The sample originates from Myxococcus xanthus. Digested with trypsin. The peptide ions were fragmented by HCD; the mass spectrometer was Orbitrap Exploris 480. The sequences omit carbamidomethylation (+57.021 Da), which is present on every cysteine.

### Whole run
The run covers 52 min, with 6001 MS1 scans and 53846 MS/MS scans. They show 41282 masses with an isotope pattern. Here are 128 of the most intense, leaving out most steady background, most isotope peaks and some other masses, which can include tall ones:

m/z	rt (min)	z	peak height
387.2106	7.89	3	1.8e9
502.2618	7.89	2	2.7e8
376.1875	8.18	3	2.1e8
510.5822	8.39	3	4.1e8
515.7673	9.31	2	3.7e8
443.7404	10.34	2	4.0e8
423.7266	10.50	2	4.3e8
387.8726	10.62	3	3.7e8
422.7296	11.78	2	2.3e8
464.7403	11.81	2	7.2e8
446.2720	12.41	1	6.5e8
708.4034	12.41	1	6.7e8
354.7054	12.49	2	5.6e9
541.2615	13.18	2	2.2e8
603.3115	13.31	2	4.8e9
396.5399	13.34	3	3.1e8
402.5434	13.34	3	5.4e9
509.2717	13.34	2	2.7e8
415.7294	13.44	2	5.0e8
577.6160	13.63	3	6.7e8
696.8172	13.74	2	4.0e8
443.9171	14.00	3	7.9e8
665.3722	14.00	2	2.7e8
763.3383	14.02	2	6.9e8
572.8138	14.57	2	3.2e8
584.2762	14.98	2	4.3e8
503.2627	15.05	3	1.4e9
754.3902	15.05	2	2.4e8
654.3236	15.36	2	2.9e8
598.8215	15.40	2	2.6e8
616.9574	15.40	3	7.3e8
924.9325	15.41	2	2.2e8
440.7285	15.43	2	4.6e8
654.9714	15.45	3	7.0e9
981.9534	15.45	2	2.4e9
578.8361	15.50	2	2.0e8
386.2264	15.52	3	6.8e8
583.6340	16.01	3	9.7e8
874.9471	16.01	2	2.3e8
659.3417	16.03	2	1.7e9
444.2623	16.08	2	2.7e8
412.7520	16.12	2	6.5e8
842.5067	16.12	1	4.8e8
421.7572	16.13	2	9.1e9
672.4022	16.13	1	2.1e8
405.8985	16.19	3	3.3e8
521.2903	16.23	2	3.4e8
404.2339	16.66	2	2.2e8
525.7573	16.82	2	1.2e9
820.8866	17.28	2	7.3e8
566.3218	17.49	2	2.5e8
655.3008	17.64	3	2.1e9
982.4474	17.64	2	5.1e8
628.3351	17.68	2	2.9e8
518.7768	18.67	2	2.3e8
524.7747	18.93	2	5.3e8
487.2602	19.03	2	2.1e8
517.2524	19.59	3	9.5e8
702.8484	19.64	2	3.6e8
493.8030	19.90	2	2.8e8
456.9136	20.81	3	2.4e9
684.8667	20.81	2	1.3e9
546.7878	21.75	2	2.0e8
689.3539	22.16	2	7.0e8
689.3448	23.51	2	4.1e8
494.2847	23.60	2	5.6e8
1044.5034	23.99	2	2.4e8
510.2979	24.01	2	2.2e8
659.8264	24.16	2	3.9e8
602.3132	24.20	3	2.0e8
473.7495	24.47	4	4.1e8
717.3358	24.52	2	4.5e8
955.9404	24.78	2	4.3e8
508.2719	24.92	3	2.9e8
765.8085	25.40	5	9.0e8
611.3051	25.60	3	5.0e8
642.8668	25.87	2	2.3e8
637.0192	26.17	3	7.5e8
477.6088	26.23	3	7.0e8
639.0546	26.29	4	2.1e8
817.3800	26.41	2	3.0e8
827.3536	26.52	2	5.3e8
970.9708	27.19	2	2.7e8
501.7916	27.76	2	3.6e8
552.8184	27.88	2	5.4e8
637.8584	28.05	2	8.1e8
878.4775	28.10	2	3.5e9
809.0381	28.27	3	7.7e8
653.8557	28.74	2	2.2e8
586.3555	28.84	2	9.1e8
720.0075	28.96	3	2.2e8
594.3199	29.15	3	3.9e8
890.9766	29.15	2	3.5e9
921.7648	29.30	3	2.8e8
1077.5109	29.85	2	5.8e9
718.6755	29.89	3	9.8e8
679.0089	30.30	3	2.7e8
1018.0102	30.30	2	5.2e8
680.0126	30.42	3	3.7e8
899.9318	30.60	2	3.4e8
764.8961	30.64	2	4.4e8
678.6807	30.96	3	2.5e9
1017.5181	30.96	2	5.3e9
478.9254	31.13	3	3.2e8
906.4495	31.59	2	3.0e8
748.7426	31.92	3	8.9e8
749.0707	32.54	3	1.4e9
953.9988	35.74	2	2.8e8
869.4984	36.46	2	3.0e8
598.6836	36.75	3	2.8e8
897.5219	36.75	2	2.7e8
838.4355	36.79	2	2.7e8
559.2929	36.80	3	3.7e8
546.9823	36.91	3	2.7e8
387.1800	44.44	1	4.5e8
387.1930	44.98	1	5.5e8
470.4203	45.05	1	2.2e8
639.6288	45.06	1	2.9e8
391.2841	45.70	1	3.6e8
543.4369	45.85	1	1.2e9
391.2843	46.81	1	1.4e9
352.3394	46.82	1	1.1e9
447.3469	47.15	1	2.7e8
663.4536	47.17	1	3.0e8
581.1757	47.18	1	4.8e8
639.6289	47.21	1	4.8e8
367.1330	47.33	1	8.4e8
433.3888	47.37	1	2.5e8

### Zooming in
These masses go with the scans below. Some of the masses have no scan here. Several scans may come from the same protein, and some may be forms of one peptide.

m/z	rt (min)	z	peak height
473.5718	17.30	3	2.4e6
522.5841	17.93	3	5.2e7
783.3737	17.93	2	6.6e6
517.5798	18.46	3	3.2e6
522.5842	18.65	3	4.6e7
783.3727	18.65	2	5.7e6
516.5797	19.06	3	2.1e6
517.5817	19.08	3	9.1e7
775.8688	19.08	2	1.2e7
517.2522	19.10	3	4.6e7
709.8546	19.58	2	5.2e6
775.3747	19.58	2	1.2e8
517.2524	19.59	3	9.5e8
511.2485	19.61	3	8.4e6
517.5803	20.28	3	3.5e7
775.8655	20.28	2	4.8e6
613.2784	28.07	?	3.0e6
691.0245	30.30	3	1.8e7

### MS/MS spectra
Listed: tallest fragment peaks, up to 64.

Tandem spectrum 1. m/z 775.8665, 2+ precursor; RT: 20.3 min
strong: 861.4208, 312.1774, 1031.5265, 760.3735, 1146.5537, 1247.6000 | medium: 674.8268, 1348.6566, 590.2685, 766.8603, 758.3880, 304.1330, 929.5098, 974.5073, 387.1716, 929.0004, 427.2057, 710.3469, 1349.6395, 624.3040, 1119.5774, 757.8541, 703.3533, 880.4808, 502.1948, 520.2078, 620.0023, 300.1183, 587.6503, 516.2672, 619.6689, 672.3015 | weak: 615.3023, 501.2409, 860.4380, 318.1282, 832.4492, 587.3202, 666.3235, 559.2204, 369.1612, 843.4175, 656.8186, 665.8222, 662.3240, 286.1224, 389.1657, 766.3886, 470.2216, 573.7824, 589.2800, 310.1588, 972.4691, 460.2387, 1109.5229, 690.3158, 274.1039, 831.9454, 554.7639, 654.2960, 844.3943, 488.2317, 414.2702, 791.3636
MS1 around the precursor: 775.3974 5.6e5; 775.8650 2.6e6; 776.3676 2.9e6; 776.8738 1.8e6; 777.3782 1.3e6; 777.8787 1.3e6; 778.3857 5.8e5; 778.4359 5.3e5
Ion assignments: 312.1774 = y2 +HR | 427.2057 = y3 +N[+0.9840] | 590.2685 = y4 +Y | 703.3533 = y5 +L | 760.3735 = y6 +G | 861.4208 = y7 +T | 974.5073 = y8 +L | 1031.5265 = y9 +G | 516.2672 = y9²⁺ | 1146.5537 = y10 +D | 573.7824 = y10²⁺ | 1247.6000 = y11 +T | 624.3040 = y11²⁺ | 1348.6566 = y12 +T | 674.8268 = y12²⁺ | 710.3469 = y13²⁺ +A | 304.1330 = b3 +MAT | 520.2078 = b5 +TD | 690.3158 = b7 +GL | 791.3636 = b8 +T | 843.4175 = y7-H2O | 844.3943 = y7-NH3 | 615.3023 = y11-H2O²⁺ | 665.8222 = y12-H2O²⁺ | 286.1224 = b3-H2O | 387.1716 = b4-H2O | 502.1948 = b5-H2O | 559.2204 = b6-H2O | 672.3015 = b7-H2O | 766.8603 = precursor-H2O²⁺ | 274.1039 = int. TDG | 300.1183 = int. TTD-H2O | 318.1282 = int. TTD | 389.1657 = int. ATTD | 666.3235 = y12-H2O²⁺+i
Hits:
1. MATTDGLTGLYN[+0.9840]HR (high)
From: diguanylate cyclase (MXAN_3705, Q1D632)

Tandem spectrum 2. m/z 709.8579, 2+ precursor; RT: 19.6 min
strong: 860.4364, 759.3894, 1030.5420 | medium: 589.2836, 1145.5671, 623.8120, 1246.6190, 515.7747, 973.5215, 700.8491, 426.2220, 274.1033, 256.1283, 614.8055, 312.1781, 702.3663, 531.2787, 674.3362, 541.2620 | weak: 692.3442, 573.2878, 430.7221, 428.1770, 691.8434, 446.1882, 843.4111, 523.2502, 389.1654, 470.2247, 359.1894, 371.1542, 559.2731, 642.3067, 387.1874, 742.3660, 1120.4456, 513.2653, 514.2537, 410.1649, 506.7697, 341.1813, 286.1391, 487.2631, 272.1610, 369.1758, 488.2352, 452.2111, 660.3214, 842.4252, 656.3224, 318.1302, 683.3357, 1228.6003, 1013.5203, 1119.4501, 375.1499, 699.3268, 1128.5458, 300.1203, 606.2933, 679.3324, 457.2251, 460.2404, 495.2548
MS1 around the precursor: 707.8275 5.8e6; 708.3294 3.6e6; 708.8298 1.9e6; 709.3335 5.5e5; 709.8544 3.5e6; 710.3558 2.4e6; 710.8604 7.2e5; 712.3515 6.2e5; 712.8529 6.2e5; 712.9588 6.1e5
Ion assignments: 312.1781 = y2 +HR | 426.2220 = y3 +N | 589.2836 = y4 +Y | 702.3663 = y5 +L | 759.3894 = y6 +G | 860.4364 = y7 +T | 430.7221 = y7²⁺ | 973.5215 = y8 +L | 487.2631 = y8²⁺ | 1030.5420 = y9 +G | 515.7747 = y9²⁺ | 1145.5671 = y10 +D | 573.2878 = y10²⁺ | 1246.6190 = y11 +T | 623.8120 = y11²⁺ | 674.3362 = y12²⁺ +T | 389.1654 = b4 | 446.1882 = b5 +G | 559.2731 = b6 +L | 660.3214 = b7 +T | 742.3660 = y6-NH3 | 842.4252 = y7-H2O | 843.4111 = y7-NH3 | 1013.5203 = y9-NH3 | 506.7697 = y9-H2O²⁺ | 1128.5458 = y10-NH3 | 1228.6003 = y11-H2O | 614.8055 = y11-H2O²⁺ | 256.1283 = b3-H2O | 371.1542 = b4-H2O | 428.1770 = b5-H2O | 541.2620 = b6-H2O | 642.3067 = b7-H2O | 699.3268 = b8-H2O | 531.2787 = a6 | 700.8491 = precursor-H2O²⁺ | 272.1610 = int. GLT | 274.1033 = int. TDG | 286.1391 = int. DGL | 300.1203 = int. TTD-H2O | 318.1302 = int. TTD | 375.1499 = int. TTDG | 387.1874 = int. TDGL
Hits:
1. ATTDGLTGLYNHR (high)
From: diguanylate cyclase (MXAN_3705, Q1D632)

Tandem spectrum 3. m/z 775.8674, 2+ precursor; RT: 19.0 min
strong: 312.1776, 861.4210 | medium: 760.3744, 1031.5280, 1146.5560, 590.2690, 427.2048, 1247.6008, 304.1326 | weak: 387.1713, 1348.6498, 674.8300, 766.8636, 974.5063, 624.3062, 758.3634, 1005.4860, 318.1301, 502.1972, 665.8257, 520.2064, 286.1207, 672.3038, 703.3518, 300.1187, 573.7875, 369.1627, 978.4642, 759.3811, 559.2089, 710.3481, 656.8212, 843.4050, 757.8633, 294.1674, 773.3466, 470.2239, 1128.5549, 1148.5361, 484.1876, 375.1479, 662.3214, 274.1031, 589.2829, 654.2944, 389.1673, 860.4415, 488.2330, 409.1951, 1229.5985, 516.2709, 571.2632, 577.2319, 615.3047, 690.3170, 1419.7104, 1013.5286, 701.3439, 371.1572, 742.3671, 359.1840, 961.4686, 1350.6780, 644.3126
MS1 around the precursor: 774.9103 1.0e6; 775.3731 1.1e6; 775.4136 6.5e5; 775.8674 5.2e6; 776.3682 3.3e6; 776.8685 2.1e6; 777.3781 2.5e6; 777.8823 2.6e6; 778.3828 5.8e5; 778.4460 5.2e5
The same precursor as scan 1. Recurring here: that scan's y9²⁺, y10, y10²⁺, y11, y11²⁺, y12, y12²⁺ and y13²⁺.
Ion assignments: 312.1776 = y2 +HR | 427.2048 = y3 +N[+0.9840] | 590.2690 = y4 +Y | 703.3518 = y5 +L | 760.3744 = y6 +G | 861.4210 = y7 +T | 974.5063 = y8 +L | 1031.5280 = y9 +G | 516.2709 = y9²⁺ | 1146.5560 = y10 +D | 573.7875 = y10²⁺ | 1247.6008 = y11 +T | 624.3062 = y11²⁺ | 1348.6498 = y12 +T | 674.8300 = y12²⁺ | 710.3481 = y13²⁺ +A | 304.1326 = b3 +MAT | 520.2064 = b5 +TD | 577.2319 = b6 +G | 690.3170 = b7 +L | 961.4686 = b10 +TGL | 294.1674 = y2-H2O | 409.1951 = y3-H2O | 843.4050 = y7-H2O | 1013.5286 = y9-H2O | 1128.5549 = y10-H2O | 1229.5985 = y11-H2O | 615.3047 = y11-H2O²⁺ | 665.8257 = y12-H2O²⁺ | 701.3439 = y13-H2O²⁺ | 286.1207 = b3-H2O | 387.1713 = b4-H2O | 502.1972 = b5-H2O | 672.3038 = b7-H2O | 773.3466 = b8-H2O | 662.3214 = a7 | 766.8636 = precursor-H2O²⁺ | 274.1031 = int. TDG | 300.1187 = int. TTD-H2O | 318.1301 = int. TTD | 389.1673 = int. ATTD
Hits:
1. MATTDGLTGLYN[+0.9840]HR (high)
From: diguanylate cyclase (MXAN_3705, Q1D632)

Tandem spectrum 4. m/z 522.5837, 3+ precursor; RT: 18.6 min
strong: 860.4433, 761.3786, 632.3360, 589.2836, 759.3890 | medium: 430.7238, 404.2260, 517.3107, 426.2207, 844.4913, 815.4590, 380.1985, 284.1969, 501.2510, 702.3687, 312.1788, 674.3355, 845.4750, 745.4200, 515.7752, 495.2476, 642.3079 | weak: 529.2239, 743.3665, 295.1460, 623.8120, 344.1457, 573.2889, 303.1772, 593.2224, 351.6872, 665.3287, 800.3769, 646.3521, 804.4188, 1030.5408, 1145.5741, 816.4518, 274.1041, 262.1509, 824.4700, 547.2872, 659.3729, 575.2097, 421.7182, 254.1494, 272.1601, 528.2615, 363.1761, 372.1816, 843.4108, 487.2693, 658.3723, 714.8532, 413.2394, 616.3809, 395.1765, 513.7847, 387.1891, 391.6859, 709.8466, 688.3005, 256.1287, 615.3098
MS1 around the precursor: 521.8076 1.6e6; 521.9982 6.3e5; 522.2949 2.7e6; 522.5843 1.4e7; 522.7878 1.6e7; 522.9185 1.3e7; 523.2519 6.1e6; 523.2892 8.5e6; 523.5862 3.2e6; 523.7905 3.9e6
Against scan 2, the neutral mass is about 147.03 Da heavier. Shared peaks include that scan's y7²⁺, y8²⁺, y9, y9²⁺, y10, y10²⁺, y11²⁺ and y12²⁺. Shifted by that mass: that scan's b5 to 593.2224 (b6 here).
Ion assignments: 312.1788 = y2 +HR | 426.2207 = y3 +N | 589.2836 = y4 +Y | 295.1460 = y4²⁺ | 702.3687 = y5 +L | 351.6872 = y5²⁺ | 759.3890 = y6 +G | 380.1985 = y6²⁺ | 860.4433 = y7 +T | 430.7238 = y7²⁺ | 487.2693 = y8²⁺ +L | 1030.5408 = y9 +G | 515.7752 = y9²⁺ | 1145.5741 = y10 +D | 573.2889 = y10²⁺ | 623.8120 = y11²⁺ +T | 674.3355 = y12²⁺ +T | 593.2224 = b6 | 843.4108 = y7-NH3 | 421.7182 = y7-H2O²⁺ | 665.3287 = y12-H2O²⁺ | 256.1287 = b3-CH4SO | 529.2239 = b6-CH4SO | 575.2097 = b6-H2O | 642.3079 = b7-CH4SO | 688.3005 = b7-H2O | 800.3769 = b9-CH4SO | 501.2510 = precursor-CH4SO³⁺ | 254.1494 = int. GLT-H2O | 272.1601 = int. GLT | 274.1041 = int. TDG | 387.1891 = int. TDGL
Hits:
1. M[+15.9949]ATTDGLTGLYNHR (high)
From: diguanylate cyclase (MXAN_3705, Q1D632)
Looks chimeric with: ALVEDITAGR (2+, m/z 522.79): 284.1969 = b3 | 303.1772 = y3 | 404.2260 = y4 | 413.2394 = b4 | 517.3107 = y5 | 632.3360 = y6 | 761.3786 = y7

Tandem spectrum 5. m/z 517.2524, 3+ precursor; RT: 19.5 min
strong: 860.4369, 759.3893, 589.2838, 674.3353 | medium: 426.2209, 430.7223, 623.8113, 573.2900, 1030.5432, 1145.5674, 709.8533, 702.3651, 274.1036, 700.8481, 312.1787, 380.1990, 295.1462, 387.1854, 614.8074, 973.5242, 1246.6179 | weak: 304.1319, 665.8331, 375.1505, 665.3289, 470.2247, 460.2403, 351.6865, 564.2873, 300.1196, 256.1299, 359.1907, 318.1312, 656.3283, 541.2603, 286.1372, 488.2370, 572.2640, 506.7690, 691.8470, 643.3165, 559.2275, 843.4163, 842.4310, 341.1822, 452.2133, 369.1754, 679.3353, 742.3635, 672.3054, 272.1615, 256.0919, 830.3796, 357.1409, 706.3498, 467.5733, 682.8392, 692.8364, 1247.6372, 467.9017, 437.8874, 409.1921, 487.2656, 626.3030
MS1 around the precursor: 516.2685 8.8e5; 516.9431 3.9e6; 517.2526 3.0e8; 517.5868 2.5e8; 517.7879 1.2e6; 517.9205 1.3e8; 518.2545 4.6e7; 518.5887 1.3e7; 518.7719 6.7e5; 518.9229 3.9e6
Compared with scan 1, this peptide measures about 0.98 Da lighter. Recurring here: scan 1's b3 and y2. Shifted by that mass: that scan's y3 to 426.2209, y4 to 589.2838, y5 to 702.3651, y6 to 759.3893, y7 to 860.4369.
Ion assignments: 312.1787 = y2 +HR | 426.2209 = y3 +N | 589.2838 = y4 +Y | 295.1462 = y4²⁺ | 702.3651 = y5 +L | 351.6865 = y5²⁺ | 759.3893 = y6 +G | 380.1990 = y6²⁺ | 860.4369 = y7 +T | 430.7223 = y7²⁺ | 973.5242 = y8 +L | 487.2656 = y8²⁺ | 1030.5432 = y9 +G | 1145.5674 = y10 +D | 573.2900 = y10²⁺ | 1246.6179 = y11 +T | 623.8113 = y11²⁺ | 674.3353 = y12²⁺ +T | 709.8533 = y13²⁺ +A | 304.1319 = b3 +MAT | 409.1921 = y3-NH3 | 572.2640 = y4-NH3 | 742.3635 = y6-NH3 | 842.4310 = y7-H2O | 843.4163 = y7-NH3 | 506.7690 = y9-H2O²⁺ | 564.2873 = y10-H2O²⁺ | 614.8074 = y11-H2O²⁺ | 665.3289 = y12-H2O²⁺ | 700.8481 = y13-H2O²⁺ | 672.3054 = b7-H2O | 830.3796 = b9-H2O | 256.0919 = int. TDG-H2O | 272.1615 = int. GLT | 274.1036 = int. TDG | 286.1372 = int. DGL | 300.1196 = int. TTD-H2O | 318.1312 = int. TTD | 375.1505 = int. TTDG | 387.1854 = int. TDGL | 665.8331 = y12-H2O²⁺+i
Hits:
1. MATTDGLTGLYNHR (high)
From: diguanylate cyclase (MXAN_3705, Q1D632)

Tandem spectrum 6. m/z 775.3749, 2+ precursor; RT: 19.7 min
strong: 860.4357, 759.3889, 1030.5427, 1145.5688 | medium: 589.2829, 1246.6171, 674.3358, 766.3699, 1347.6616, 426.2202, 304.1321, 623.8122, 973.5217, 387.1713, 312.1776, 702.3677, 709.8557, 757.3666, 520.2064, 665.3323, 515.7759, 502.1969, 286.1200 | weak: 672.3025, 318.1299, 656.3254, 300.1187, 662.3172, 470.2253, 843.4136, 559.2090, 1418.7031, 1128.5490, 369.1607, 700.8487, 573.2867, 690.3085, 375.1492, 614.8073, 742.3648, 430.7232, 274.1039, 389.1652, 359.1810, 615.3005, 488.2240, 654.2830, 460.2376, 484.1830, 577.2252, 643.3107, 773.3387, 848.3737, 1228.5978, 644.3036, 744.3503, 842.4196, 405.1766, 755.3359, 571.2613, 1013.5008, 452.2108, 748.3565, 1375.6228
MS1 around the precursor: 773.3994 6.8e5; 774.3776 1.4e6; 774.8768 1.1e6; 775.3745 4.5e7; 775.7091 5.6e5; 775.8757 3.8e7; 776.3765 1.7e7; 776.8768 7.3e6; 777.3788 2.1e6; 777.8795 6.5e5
Same neutral mass as scan 5, in a different charge state and at about the same time. Recurring here: that scan's y8, y9, y10, y10²⁺, y11, y11²⁺, y12²⁺ and y13²⁺.
Ion assignments: 312.1776 = y2 +HR | 426.2202 = y3 +N | 589.2829 = y4 +Y | 702.3677 = y5 +L | 759.3889 = y6 +G | 860.4357 = y7 +T | 430.7232 = y7²⁺ | 973.5217 = y8 +L | 1030.5427 = y9 +G | 515.7759 = y9²⁺ | 1145.5688 = y10 +D | 573.2867 = y10²⁺ | 1246.6171 = y11 +T | 623.8122 = y11²⁺ | 1347.6616 = y12 +T | 674.3358 = y12²⁺ | 1418.7031 = y13 +A | 709.8557 = y13²⁺ | 304.1321 = b3 +MAT | 405.1766 = b4 +T | 520.2064 = b5 +D | 577.2252 = b6 +G | 690.3085 = b7 +L | 848.3737 = b9 +TG | 1375.6228 = b13 | 742.3648 = y6-NH3 | 842.4196 = y7-H2O | 843.4136 = y7-NH3 | 1128.5490 = y10-NH3 | 1228.5978 = y11-H2O | 614.8073 = y11-H2O²⁺ | 615.3005 = y11-NH3²⁺ | 665.3323 = y12-H2O²⁺ | 700.8487 = y13-H2O²⁺ | 286.1200 = b3-H2O | 387.1713 = b4-H2O | 502.1969 = b5-H2O | 672.3025 = b7-H2O | 662.3172 = a7 | 766.3699 = precursor-H2O²⁺ | 274.1039 = int. TDG | 300.1187 = int. TTD-H2O | 318.1299 = int. TTD | 375.1492 = int. TTDG | 389.1652 = int. ATTD
Hits:
1. MATTDGLTGLYNHR (high)
From: diguanylate cyclase (MXAN_3705, Q1D632)

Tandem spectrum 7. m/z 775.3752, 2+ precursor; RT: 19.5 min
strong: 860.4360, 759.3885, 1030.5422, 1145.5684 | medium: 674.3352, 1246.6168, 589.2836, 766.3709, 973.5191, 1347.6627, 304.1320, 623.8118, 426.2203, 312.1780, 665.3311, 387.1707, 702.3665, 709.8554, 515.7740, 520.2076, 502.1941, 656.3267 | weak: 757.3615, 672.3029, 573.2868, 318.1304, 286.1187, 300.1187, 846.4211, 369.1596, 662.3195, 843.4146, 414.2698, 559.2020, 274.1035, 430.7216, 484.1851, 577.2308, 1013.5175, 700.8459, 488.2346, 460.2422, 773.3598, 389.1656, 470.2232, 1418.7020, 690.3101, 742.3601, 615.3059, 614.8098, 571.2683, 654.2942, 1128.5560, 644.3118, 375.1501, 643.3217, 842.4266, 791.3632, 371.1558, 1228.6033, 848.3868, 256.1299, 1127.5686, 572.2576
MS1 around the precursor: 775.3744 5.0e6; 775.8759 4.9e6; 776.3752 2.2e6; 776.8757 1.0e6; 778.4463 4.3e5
The same neutral mass as scan 5, at another charge and at about the same time. Shared peaks include that scan's y8, y9, y10, y10²⁺, y11, y11²⁺, y12²⁺ and y13²⁺.
Ion assignments: 312.1780 = y2 +HR | 426.2203 = y3 +N | 589.2836 = y4 +Y | 702.3665 = y5 +L | 759.3885 = y6 +G | 860.4360 = y7 +T | 430.7216 = y7²⁺ | 973.5191 = y8 +L | 1030.5422 = y9 +G | 515.7740 = y9²⁺ | 1145.5684 = y10 +D | 573.2868 = y10²⁺ | 1246.6168 = y11 +T | 623.8118 = y11²⁺ | 1347.6627 = y12 +T | 674.3352 = y12²⁺ | 1418.7020 = y13 +A | 709.8554 = y13²⁺ | 304.1320 = b3 +MAT | 520.2076 = b5 +TD | 577.2308 = b6 +G | 690.3101 = b7 +L | 791.3632 = b8 +T | 848.3868 = b9 +G | 572.2576 = y4-NH3 | 742.3601 = y6-NH3 | 842.4266 = y7-H2O | 843.4146 = y7-NH3 | 1013.5175 = y9-NH3 | 1228.6033 = y11-H2O | 614.8098 = y11-H2O²⁺ | 665.3311 = y12-H2O²⁺ | 700.8459 = y13-H2O²⁺ | 286.1187 = b3-H2O | 387.1707 = b4-H2O | 502.1941 = b5-H2O | 672.3029 = b7-H2O | 662.3195 = a7 | 766.3709 = precursor-H2O²⁺ | 274.1035 = int. TDG | 300.1187 = int. TTD-H2O | 318.1304 = int. TTD | 375.1501 = int. TTDG | 389.1656 = int. ATTD | 615.3059 = y11-H2O²⁺+i
Hits:
1. MATTDGLTGLYNHR (high)
From: diguanylate cyclase (MXAN_3705, Q1D632)

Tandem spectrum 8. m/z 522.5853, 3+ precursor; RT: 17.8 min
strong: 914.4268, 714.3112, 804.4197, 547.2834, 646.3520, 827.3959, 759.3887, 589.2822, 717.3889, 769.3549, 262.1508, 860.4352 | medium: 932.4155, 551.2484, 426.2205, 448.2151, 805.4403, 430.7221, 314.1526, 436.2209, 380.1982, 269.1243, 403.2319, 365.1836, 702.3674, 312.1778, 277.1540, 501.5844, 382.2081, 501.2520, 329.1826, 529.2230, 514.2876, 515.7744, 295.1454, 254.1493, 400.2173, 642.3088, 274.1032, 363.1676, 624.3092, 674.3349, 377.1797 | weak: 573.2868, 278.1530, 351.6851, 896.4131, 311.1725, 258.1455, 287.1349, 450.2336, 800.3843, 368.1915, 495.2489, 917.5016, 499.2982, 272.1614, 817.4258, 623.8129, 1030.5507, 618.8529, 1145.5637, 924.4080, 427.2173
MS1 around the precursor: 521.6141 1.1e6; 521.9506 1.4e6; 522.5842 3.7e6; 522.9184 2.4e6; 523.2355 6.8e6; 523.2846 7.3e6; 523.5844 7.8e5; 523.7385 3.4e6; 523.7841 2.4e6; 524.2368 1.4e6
Same precursor as scan 4. Shared peaks include scan 4's y7, y7²⁺, y9, y9²⁺, y10, y10²⁺, y11²⁺ and y12²⁺.
Ion assignments: 312.1778 = y2 +HR | 426.2205 = y3 +N | 589.2822 = y4 +Y | 295.1454 = y4²⁺ | 702.3674 = y5 +L | 351.6851 = y5²⁺ | 759.3887 = y6 +G | 380.1982 = y6²⁺ | 860.4352 = y7 +T | 430.7221 = y7²⁺ | 1030.5507 = y9 +GL | 515.7744 = y9²⁺ | 1145.5637 = y10 +D | 573.2868 = y10²⁺ | 623.8129 = y11²⁺ +T | 674.3349 = y12²⁺ +T | 529.2230 = b6-CH4SO | 642.3088 = b7-CH4SO | 501.2520 = precursor-CH4SO³⁺ | 254.1493 = int. GLT-H2O | 272.1614 = int. GLT | 274.1032 = int. TDG | 501.5844 = precursor-CH4SO³⁺+i | 624.3092 = y11²⁺+i
Hits:
1. M[+15.9949]ATTDGLTGLYNHR (high)
From: diguanylate cyclase (MXAN_3705, Q1D632)
Looks chimeric with: GALSAVVADSR (2+, m/z 523.29): 262.1508 = y2 | 329.1826 = b4 | 377.1797 = y3 | 400.2173 = b5 | 448.2151 = y4 | 547.2834 = y5 | 646.3520 = y6 | 717.3889 = y7 | 804.4197 = y8 | 917.5016 = y9

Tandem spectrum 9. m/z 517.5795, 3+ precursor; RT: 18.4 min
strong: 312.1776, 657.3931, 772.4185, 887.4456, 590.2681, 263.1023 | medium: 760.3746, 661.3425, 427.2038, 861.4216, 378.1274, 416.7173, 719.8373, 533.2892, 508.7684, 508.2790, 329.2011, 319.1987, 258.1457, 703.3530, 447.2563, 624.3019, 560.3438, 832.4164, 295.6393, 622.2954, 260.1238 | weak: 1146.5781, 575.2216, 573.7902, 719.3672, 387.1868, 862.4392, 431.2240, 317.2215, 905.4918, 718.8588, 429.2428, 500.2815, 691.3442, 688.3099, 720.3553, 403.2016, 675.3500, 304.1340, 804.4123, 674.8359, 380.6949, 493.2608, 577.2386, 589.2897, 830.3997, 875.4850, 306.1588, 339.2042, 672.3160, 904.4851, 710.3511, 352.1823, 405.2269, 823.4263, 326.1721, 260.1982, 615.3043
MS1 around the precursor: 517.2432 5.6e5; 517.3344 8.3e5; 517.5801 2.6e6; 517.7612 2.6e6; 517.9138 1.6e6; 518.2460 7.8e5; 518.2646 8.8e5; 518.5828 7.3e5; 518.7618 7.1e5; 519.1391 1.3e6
Same neutral mass as scan 1, in a different charge state, but 2 min earlier. The peaks in common include scan 1's y4, y5, y6, y7, y10²⁺, y11²⁺, y12²⁺ and y13²⁺.
Ion assignments: 312.1776 = y2 +HR | 427.2038 = y3 +N[+0.9840] | 590.2681 = y4 +Y | 295.6393 = y4²⁺ | 703.3530 = y5 +L | 352.1823 = y5²⁺ | 760.3746 = y6 +G | 380.6949 = y6²⁺ | 861.4216 = y7 +T | 573.7902 = y10²⁺ +DGL | 624.3019 = y11²⁺ +T | 674.8359 = y12²⁺ +T | 710.3511 = y13²⁺ +A | 304.1340 = b3 +MAT | 577.2386 = b6 +TDG | 615.3043 = y11-H2O²⁺ | 387.1868 = int. TDGL
Hits:
1. MATTDGLTGLYN[+0.9840]HR (high)
From: diguanylate cyclase (MXAN_3705, Q1D632)

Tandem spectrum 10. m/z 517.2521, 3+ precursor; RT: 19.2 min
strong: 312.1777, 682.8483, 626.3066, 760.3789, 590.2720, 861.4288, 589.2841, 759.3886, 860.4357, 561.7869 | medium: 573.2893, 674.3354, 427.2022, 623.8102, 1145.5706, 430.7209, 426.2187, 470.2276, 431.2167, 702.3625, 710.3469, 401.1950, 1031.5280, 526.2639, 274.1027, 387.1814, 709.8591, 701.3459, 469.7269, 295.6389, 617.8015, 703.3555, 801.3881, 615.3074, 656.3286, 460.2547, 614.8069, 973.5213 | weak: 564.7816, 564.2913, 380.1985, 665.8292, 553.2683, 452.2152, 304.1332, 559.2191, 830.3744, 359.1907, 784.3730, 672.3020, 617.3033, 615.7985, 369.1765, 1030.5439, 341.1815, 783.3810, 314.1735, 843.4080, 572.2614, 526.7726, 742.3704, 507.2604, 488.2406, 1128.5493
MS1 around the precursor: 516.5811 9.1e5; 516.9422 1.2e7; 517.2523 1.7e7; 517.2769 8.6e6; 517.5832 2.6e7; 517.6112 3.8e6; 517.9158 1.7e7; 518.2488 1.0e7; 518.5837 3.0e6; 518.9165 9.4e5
The same neutral mass as scan 6, at another charge. Shared peaks include scan 6's y7²⁺, y8, y9, y10, y10²⁺, y11²⁺, y12²⁺ and y13²⁺.
Ion assignments: 312.1777 = y2 +HR | 426.2187 = y3 +N | 589.2841 = y4 +Y | 702.3625 = y5 +L | 759.3886 = y6 +G | 380.1985 = y6²⁺ | 860.4357 = y7 +T | 430.7209 = y7²⁺ | 973.5213 = y8 +L | 1030.5439 = y9 +G | 1145.5706 = y10 +D | 573.2893 = y10²⁺ | 623.8102 = y11²⁺ +T | 674.3354 = y12²⁺ +T | 709.8591 = y13²⁺ +A | 304.1332 = b3 +MAT | 572.2614 = y4-NH3 | 742.3704 = y6-NH3 | 843.4080 = y7-NH3 | 507.2604 = y9-NH3²⁺ | 1128.5493 = y10-NH3 | 614.8069 = y11-H2O²⁺ | 665.8292 = y12-NH3²⁺ | 701.3459 = y13-NH3²⁺ | 559.2191 = b6-H2O | 672.3020 = b7-H2O | 830.3744 = b9-H2O | 274.1027 = int. TDG | 615.3074 = y11-H2O²⁺+i
Hits:
1. MATTDGLTGLYNHR (high)
From: diguanylate cyclase (MXAN_3705, Q1D632)

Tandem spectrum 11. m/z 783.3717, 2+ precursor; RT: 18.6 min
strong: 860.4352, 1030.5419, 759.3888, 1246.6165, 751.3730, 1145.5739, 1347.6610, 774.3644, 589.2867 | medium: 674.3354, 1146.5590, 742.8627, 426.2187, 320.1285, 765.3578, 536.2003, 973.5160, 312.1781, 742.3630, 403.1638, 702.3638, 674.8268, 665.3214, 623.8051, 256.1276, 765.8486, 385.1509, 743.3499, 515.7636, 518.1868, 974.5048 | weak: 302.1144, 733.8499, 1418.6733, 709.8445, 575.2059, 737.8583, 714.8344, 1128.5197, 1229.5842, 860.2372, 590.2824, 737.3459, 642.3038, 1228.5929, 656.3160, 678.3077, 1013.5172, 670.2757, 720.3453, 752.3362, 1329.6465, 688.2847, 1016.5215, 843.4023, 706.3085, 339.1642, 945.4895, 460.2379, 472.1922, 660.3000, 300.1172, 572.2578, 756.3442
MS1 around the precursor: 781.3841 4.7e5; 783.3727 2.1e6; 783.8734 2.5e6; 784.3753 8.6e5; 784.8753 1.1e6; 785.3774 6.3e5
The same neutral mass as scan 4, in a different charge state and at about the same time. Shared peaks include that scan's y4, y5, y6, y7, y9, y10, y11²⁺ and y12²⁺.
Ion assignments: 312.1781 = y2 +HR | 426.2187 = y3 +N | 589.2867 = y4 +Y | 702.3638 = y5 +L | 759.3888 = y6 +G | 860.4352 = y7 +T | 973.5160 = y8 +L | 1030.5419 = y9 +G | 1145.5739 = y10 +D | 1246.6165 = y11 +T | 623.8051 = y11²⁺ | 1347.6610 = y12 +T | 674.3354 = y12²⁺ | 709.8445 = y13²⁺ +A | 320.1285 = b3 +M[+15.9949]AT | 536.2003 = b5 +TD | 706.3085 = b7 +GL | 572.2578 = y4-NH3 | 742.3630 = y6-NH3 | 843.4023 = y7-NH3 | 1013.5172 = y9-NH3 | 1228.5929 = y11-H2O | 1229.5842 = y11-NH3 | 1329.6465 = y12-H2O | 665.3214 = y12-H2O²⁺ | 256.1276 = b3-CH4SO | 302.1144 = b3-H2O | 403.1638 = b4-H2O | 518.1868 = b5-H2O | 575.2059 = b6-H2O | 642.3038 = b7-CH4SO | 678.3077 = a7 | 751.3730 = precursor-CH4SO²⁺ | 774.3644 = precursor-H2O²⁺
Hits:
1. M[+15.9949]ATTDGLTGLYNHR (high)
From: diguanylate cyclase (MXAN_3705, Q1D632)

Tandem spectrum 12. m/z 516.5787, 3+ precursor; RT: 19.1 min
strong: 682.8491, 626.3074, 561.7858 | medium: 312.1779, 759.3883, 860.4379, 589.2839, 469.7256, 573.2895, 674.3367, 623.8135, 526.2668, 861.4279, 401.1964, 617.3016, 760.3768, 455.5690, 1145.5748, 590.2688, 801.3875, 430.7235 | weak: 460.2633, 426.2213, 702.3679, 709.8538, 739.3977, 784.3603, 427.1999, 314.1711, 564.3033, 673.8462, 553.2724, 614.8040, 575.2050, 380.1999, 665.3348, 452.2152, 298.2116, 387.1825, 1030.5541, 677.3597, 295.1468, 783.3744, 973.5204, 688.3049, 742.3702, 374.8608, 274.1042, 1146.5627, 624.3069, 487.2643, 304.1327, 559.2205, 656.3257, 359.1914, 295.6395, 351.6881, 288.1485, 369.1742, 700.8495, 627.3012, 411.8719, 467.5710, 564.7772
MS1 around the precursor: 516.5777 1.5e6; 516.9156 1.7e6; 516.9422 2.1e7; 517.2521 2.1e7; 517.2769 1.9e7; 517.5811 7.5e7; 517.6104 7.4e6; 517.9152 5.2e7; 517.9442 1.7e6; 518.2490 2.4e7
Compared with scan 11, this peptide measures about 18.01 Da lighter. Shared peaks include that scan's y4, y5, y6, y7, y8, y9, y10 and y11²⁺. Moved by the same mass, divided by the ion's charge: that scan's b7 to 688.3049, y12²⁺ to 665.3348, y13²⁺ to 700.8495.
Ion assignments: 312.1779 = y2 +HR | 426.2213 = y3 +N | 589.2839 = y4 +Y | 295.1468 = y4²⁺ | 702.3679 = y5 +L | 351.6881 = y5²⁺ | 759.3883 = y6 +G | 380.1999 = y6²⁺ | 860.4379 = y7 +T | 430.7235 = y7²⁺ | 973.5204 = y8 +L | 487.2643 = y8²⁺ | 1030.5541 = y9 +G | 1145.5748 = y10 +D | 573.2895 = y10²⁺ | 623.8135 = y11²⁺ +T | 665.3348 = y12²⁺ +T[-18.0106] | 700.8495 = y13²⁺ +A | 467.5710 = y13³⁺ | 688.3049 = b7 | 742.3702 = y6-NH3 | 564.7772 = y10-NH3²⁺ | 614.8040 = y11-H2O²⁺ | 656.3257 = y12-H2O²⁺ | 274.1042 = int. TDG
Hits:
1. M[+15.9949]AT[-18.0106]TDGLTGLYNHR (low)
2. M[+15.9949]ATT[-18.0106]DGLTGLYNHR (very low)
From: diguanylate cyclase (MXAN_3705, Q1D632)

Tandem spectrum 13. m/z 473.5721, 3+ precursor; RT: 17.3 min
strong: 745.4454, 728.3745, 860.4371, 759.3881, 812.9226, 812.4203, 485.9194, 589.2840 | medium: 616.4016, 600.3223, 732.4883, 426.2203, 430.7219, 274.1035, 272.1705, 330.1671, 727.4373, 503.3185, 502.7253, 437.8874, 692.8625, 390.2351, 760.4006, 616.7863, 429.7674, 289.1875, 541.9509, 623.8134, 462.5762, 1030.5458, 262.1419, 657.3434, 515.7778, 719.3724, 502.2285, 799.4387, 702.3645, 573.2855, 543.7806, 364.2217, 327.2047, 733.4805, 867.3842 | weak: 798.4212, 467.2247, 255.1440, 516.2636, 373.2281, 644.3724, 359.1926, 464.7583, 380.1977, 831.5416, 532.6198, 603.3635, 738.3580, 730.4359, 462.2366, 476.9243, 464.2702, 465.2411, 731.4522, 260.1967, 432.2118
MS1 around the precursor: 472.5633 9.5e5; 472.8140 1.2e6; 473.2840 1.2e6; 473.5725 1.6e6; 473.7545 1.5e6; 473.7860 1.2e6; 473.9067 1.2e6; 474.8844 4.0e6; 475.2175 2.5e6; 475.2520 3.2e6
Same neutral mass as scan 2, at another charge, but 2 min earlier. Shared peaks include scan 2's y5, y6, y7, y7²⁺, y9, y9²⁺, y10²⁺ and y11²⁺.
Ion assignments: 426.2203 = y3 +NHR | 589.2840 = y4 +Y | 702.3645 = y5 +L | 759.3881 = y6 +G | 380.1977 = y6²⁺ | 860.4371 = y7 +T | 430.7219 = y7²⁺ | 1030.5458 = y9 +GL | 515.7778 = y9²⁺ | 573.2855 = y10²⁺ +D | 623.8134 = y11²⁺ +T | 812.4203 = b9-H2O | 274.1035 = int. TDG
Hits:
1. ATTDGLTGLYNHR (high)
From: diguanylate cyclase (MXAN_3705, Q1D632)

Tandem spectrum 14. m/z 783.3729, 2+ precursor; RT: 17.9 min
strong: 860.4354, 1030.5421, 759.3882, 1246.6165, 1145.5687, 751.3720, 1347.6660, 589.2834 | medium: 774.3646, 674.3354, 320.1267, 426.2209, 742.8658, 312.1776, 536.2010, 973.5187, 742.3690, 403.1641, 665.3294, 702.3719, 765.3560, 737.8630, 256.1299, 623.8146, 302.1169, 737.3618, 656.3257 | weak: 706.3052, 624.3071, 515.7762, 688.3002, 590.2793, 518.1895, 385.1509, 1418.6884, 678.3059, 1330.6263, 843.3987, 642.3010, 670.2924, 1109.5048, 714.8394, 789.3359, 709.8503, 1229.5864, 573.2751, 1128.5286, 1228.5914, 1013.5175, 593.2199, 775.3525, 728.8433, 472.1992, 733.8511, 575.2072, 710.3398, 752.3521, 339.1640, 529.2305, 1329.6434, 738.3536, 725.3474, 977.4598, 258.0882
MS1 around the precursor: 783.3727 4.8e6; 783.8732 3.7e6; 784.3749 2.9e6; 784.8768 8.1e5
The same neutral mass as scan 4, in a different charge state. The peaks in common include that scan's y5, y6, y7, y9, y9²⁺, y10, y11²⁺ and y12²⁺.
Ion assignments: 312.1776 = y2 +HR | 426.2209 = y3 +N | 589.2834 = y4 +Y | 702.3719 = y5 +L | 759.3882 = y6 +G | 860.4354 = y7 +T | 973.5187 = y8 +L | 1030.5421 = y9 +G | 515.7762 = y9²⁺ | 1145.5687 = y10 +D | 1246.6165 = y11 +T | 623.8146 = y11²⁺ | 1347.6660 = y12 +T | 674.3354 = y12²⁺ | 1418.6884 = y13 +A | 709.8503 = y13²⁺ | 320.1267 = b3 +M[+15.9949]AT | 536.2010 = b5 +TD | 593.2199 = b6 +G | 706.3052 = b7 +L | 977.4598 = b10 +TGL | 742.3690 = y6-NH3 | 1013.5175 = y9-NH3 | 1229.5864 = y11-NH3 | 1329.6434 = y12-H2O | 1330.6263 = y12-NH3 | 665.3294 = y12-H2O²⁺ | 256.1299 = b3-CH4SO | 302.1169 = b3-H2O | 403.1641 = b4-H2O | 518.1895 = b5-H2O | 575.2072 = b6-H2O | 688.3002 = b7-H2O | 751.3720 = precursor-CH4SO²⁺ | 774.3646 = precursor-H2O²⁺
Hits:
1. M[+15.9949]ATTDGLTGLYNHR (high)
From: diguanylate cyclase (MXAN_3705, Q1D632)

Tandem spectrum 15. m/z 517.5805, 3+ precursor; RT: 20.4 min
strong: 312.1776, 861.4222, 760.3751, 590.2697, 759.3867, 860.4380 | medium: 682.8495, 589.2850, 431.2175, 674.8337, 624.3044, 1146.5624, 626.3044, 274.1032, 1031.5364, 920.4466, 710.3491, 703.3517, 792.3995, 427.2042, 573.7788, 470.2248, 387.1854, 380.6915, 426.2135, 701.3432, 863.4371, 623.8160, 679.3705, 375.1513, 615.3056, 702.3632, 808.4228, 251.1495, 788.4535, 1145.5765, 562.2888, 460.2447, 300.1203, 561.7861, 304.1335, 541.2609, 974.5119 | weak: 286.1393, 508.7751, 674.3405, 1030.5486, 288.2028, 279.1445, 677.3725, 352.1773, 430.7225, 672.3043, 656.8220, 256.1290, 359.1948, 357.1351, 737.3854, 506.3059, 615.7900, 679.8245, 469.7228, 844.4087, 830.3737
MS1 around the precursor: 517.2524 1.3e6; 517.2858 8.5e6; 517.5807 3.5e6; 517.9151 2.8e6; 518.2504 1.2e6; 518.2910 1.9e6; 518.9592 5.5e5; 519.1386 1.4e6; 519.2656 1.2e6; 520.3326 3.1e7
The same neutral mass as scan 3, at another charge. The peaks in common include scan 3's y7, y8, y9, y10, y10²⁺, y11²⁺, y12²⁺ and y13²⁺.
Ion assignments: 312.1776 = y2 +HR | 427.2042 = y3 +N[+0.9840] | 590.2697 = y4 +Y | 703.3517 = y5 +L | 352.1773 = y5²⁺ | 760.3751 = y6 +G | 380.6915 = y6²⁺ | 861.4222 = y7 +T | 431.2175 = y7²⁺ | 974.5119 = y8 +L | 1031.5364 = y9 +G | 1146.5624 = y10 +D | 573.7788 = y10²⁺ | 624.3044 = y11²⁺ +T | 674.8337 = y12²⁺ +T | 710.3491 = y13²⁺ +A | 304.1335 = b3 +MAT | 844.4087 = y7-NH3 | 615.3056 = y11-H2O²⁺ | 615.7900 = y11-NH3²⁺ | 701.3432 = y13-H2O²⁺ | 672.3043 = b7-H2O | 830.3737 = b9-H2O | 274.1032 = int. TDG | 286.1393 = int. DGL | 375.1513 = int. TTDG | 387.1854 = int. TDGL
Hits:
1. MATTDGLTGLYN[+0.9840]HR (high)
From: diguanylate cyclase (MXAN_3705, Q1D632)

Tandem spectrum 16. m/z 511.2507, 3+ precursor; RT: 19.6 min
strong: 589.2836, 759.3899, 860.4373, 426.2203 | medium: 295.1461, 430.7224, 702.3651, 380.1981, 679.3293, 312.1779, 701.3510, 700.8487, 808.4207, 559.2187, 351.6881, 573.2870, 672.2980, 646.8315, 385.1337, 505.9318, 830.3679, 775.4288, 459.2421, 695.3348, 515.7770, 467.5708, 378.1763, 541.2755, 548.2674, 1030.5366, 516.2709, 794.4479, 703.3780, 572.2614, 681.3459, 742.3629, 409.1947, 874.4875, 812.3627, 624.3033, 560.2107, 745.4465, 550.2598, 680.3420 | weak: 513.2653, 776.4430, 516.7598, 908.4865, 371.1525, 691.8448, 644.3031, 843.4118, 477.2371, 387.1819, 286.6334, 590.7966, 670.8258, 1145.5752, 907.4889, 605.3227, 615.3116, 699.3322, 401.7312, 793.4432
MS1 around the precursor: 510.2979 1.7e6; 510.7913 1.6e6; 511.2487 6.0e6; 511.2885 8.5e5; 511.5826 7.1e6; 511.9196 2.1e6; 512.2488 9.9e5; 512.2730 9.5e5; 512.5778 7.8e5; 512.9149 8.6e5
Ion assignments: 312.1779 = y2 +HR | 426.2203 = y3 +N | 589.2836 = y4 +Y | 295.1461 = y4²⁺ | 702.3651 = y5 +L | 351.6881 = y5²⁺ | 759.3899 = y6 +G | 380.1981 = y6²⁺ | 860.4373 = y7 +T | 430.7224 = y7²⁺ | 1030.5366 = y9 +GL | 515.7770 = y9²⁺ | 1145.5752 = y10 +D | 573.2870 = y10²⁺ | 700.8487 = y13²⁺ +AT[-18.0106]T | 467.5708 = y13³⁺ | 559.2187 = b6 | 672.2980 = b7 +L | 830.3679 = b9 +TG | 409.1947 = y3-NH3 | 572.2614 = y4-NH3 | 286.6334 = y4-NH3²⁺ | 742.3629 = y6-NH3 | 843.4118 = y7-NH3 | 691.8448 = y13-H2O²⁺ | 812.3627 = b9-H2O | 644.3031 = a7 | 701.3510 = y13²⁺+i
Hits:
1. MAT[-18.0106]TDGLTGLYNHR (low)
2. MATT[-18.0106]DGLTGLYNHR (low)
From: diguanylate cyclase (MXAN_3705, Q1D632)

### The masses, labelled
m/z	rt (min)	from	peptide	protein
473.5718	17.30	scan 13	ATTDGLTGLYNHR	diguanylate cyclase (Q1D632)
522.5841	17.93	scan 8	M[+15.9949]ATTDGLTGLYNHR	diguanylate cyclase (Q1D632)
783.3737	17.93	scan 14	M[+15.9949]ATTDGLTGLYNHR	diguanylate cyclase (Q1D632)
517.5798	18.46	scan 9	MATTDGLTGLYN[+0.9840]HR	diguanylate cyclase (Q1D632)
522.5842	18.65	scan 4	M[+15.9949]ATTDGLTGLYNHR	diguanylate cyclase (Q1D632)
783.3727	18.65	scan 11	M[+15.9949]ATTDGLTGLYNHR	diguanylate cyclase (Q1D632)
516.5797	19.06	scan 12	M[+15.9949]AT[-18.0106]TDGLTGLYNHR (site uncertain)	diguanylate cyclase (Q1D632)
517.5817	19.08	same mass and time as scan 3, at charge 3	MATTDGLTGLYN[+0.9840]HR	diguanylate cyclase (Q1D632)
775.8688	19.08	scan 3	MATTDGLTGLYN[+0.9840]HR	diguanylate cyclase (Q1D632)
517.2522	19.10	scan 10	MATTDGLTGLYNHR	diguanylate cyclase (Q1D632)
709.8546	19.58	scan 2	ATTDGLTGLYNHR	diguanylate cyclase (Q1D632)
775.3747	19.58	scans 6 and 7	MATTDGLTGLYNHR	diguanylate cyclase (Q1D632)
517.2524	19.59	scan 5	MATTDGLTGLYNHR	diguanylate cyclase (Q1D632)
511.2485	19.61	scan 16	MAT[-18.0106]TDGLTGLYNHR (site uncertain)	diguanylate cyclase (Q1D632)
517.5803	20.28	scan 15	MATTDGLTGLYN[+0.9840]HR	diguanylate cyclase (Q1D632)
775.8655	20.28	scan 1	MATTDGLTGLYN[+0.9840]HR	diguanylate cyclase (Q1D632)
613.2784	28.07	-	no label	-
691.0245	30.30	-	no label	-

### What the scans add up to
- Scans 1, 2, 3, 4, 5, 6, 7, 8, 9, 10, 11, 12, 13, 14, 15 and 16: 2 peptides of diguanylate cyclase (MXAN_3705, Q1D632). These scans cover residues 532-545 of its 710 residues.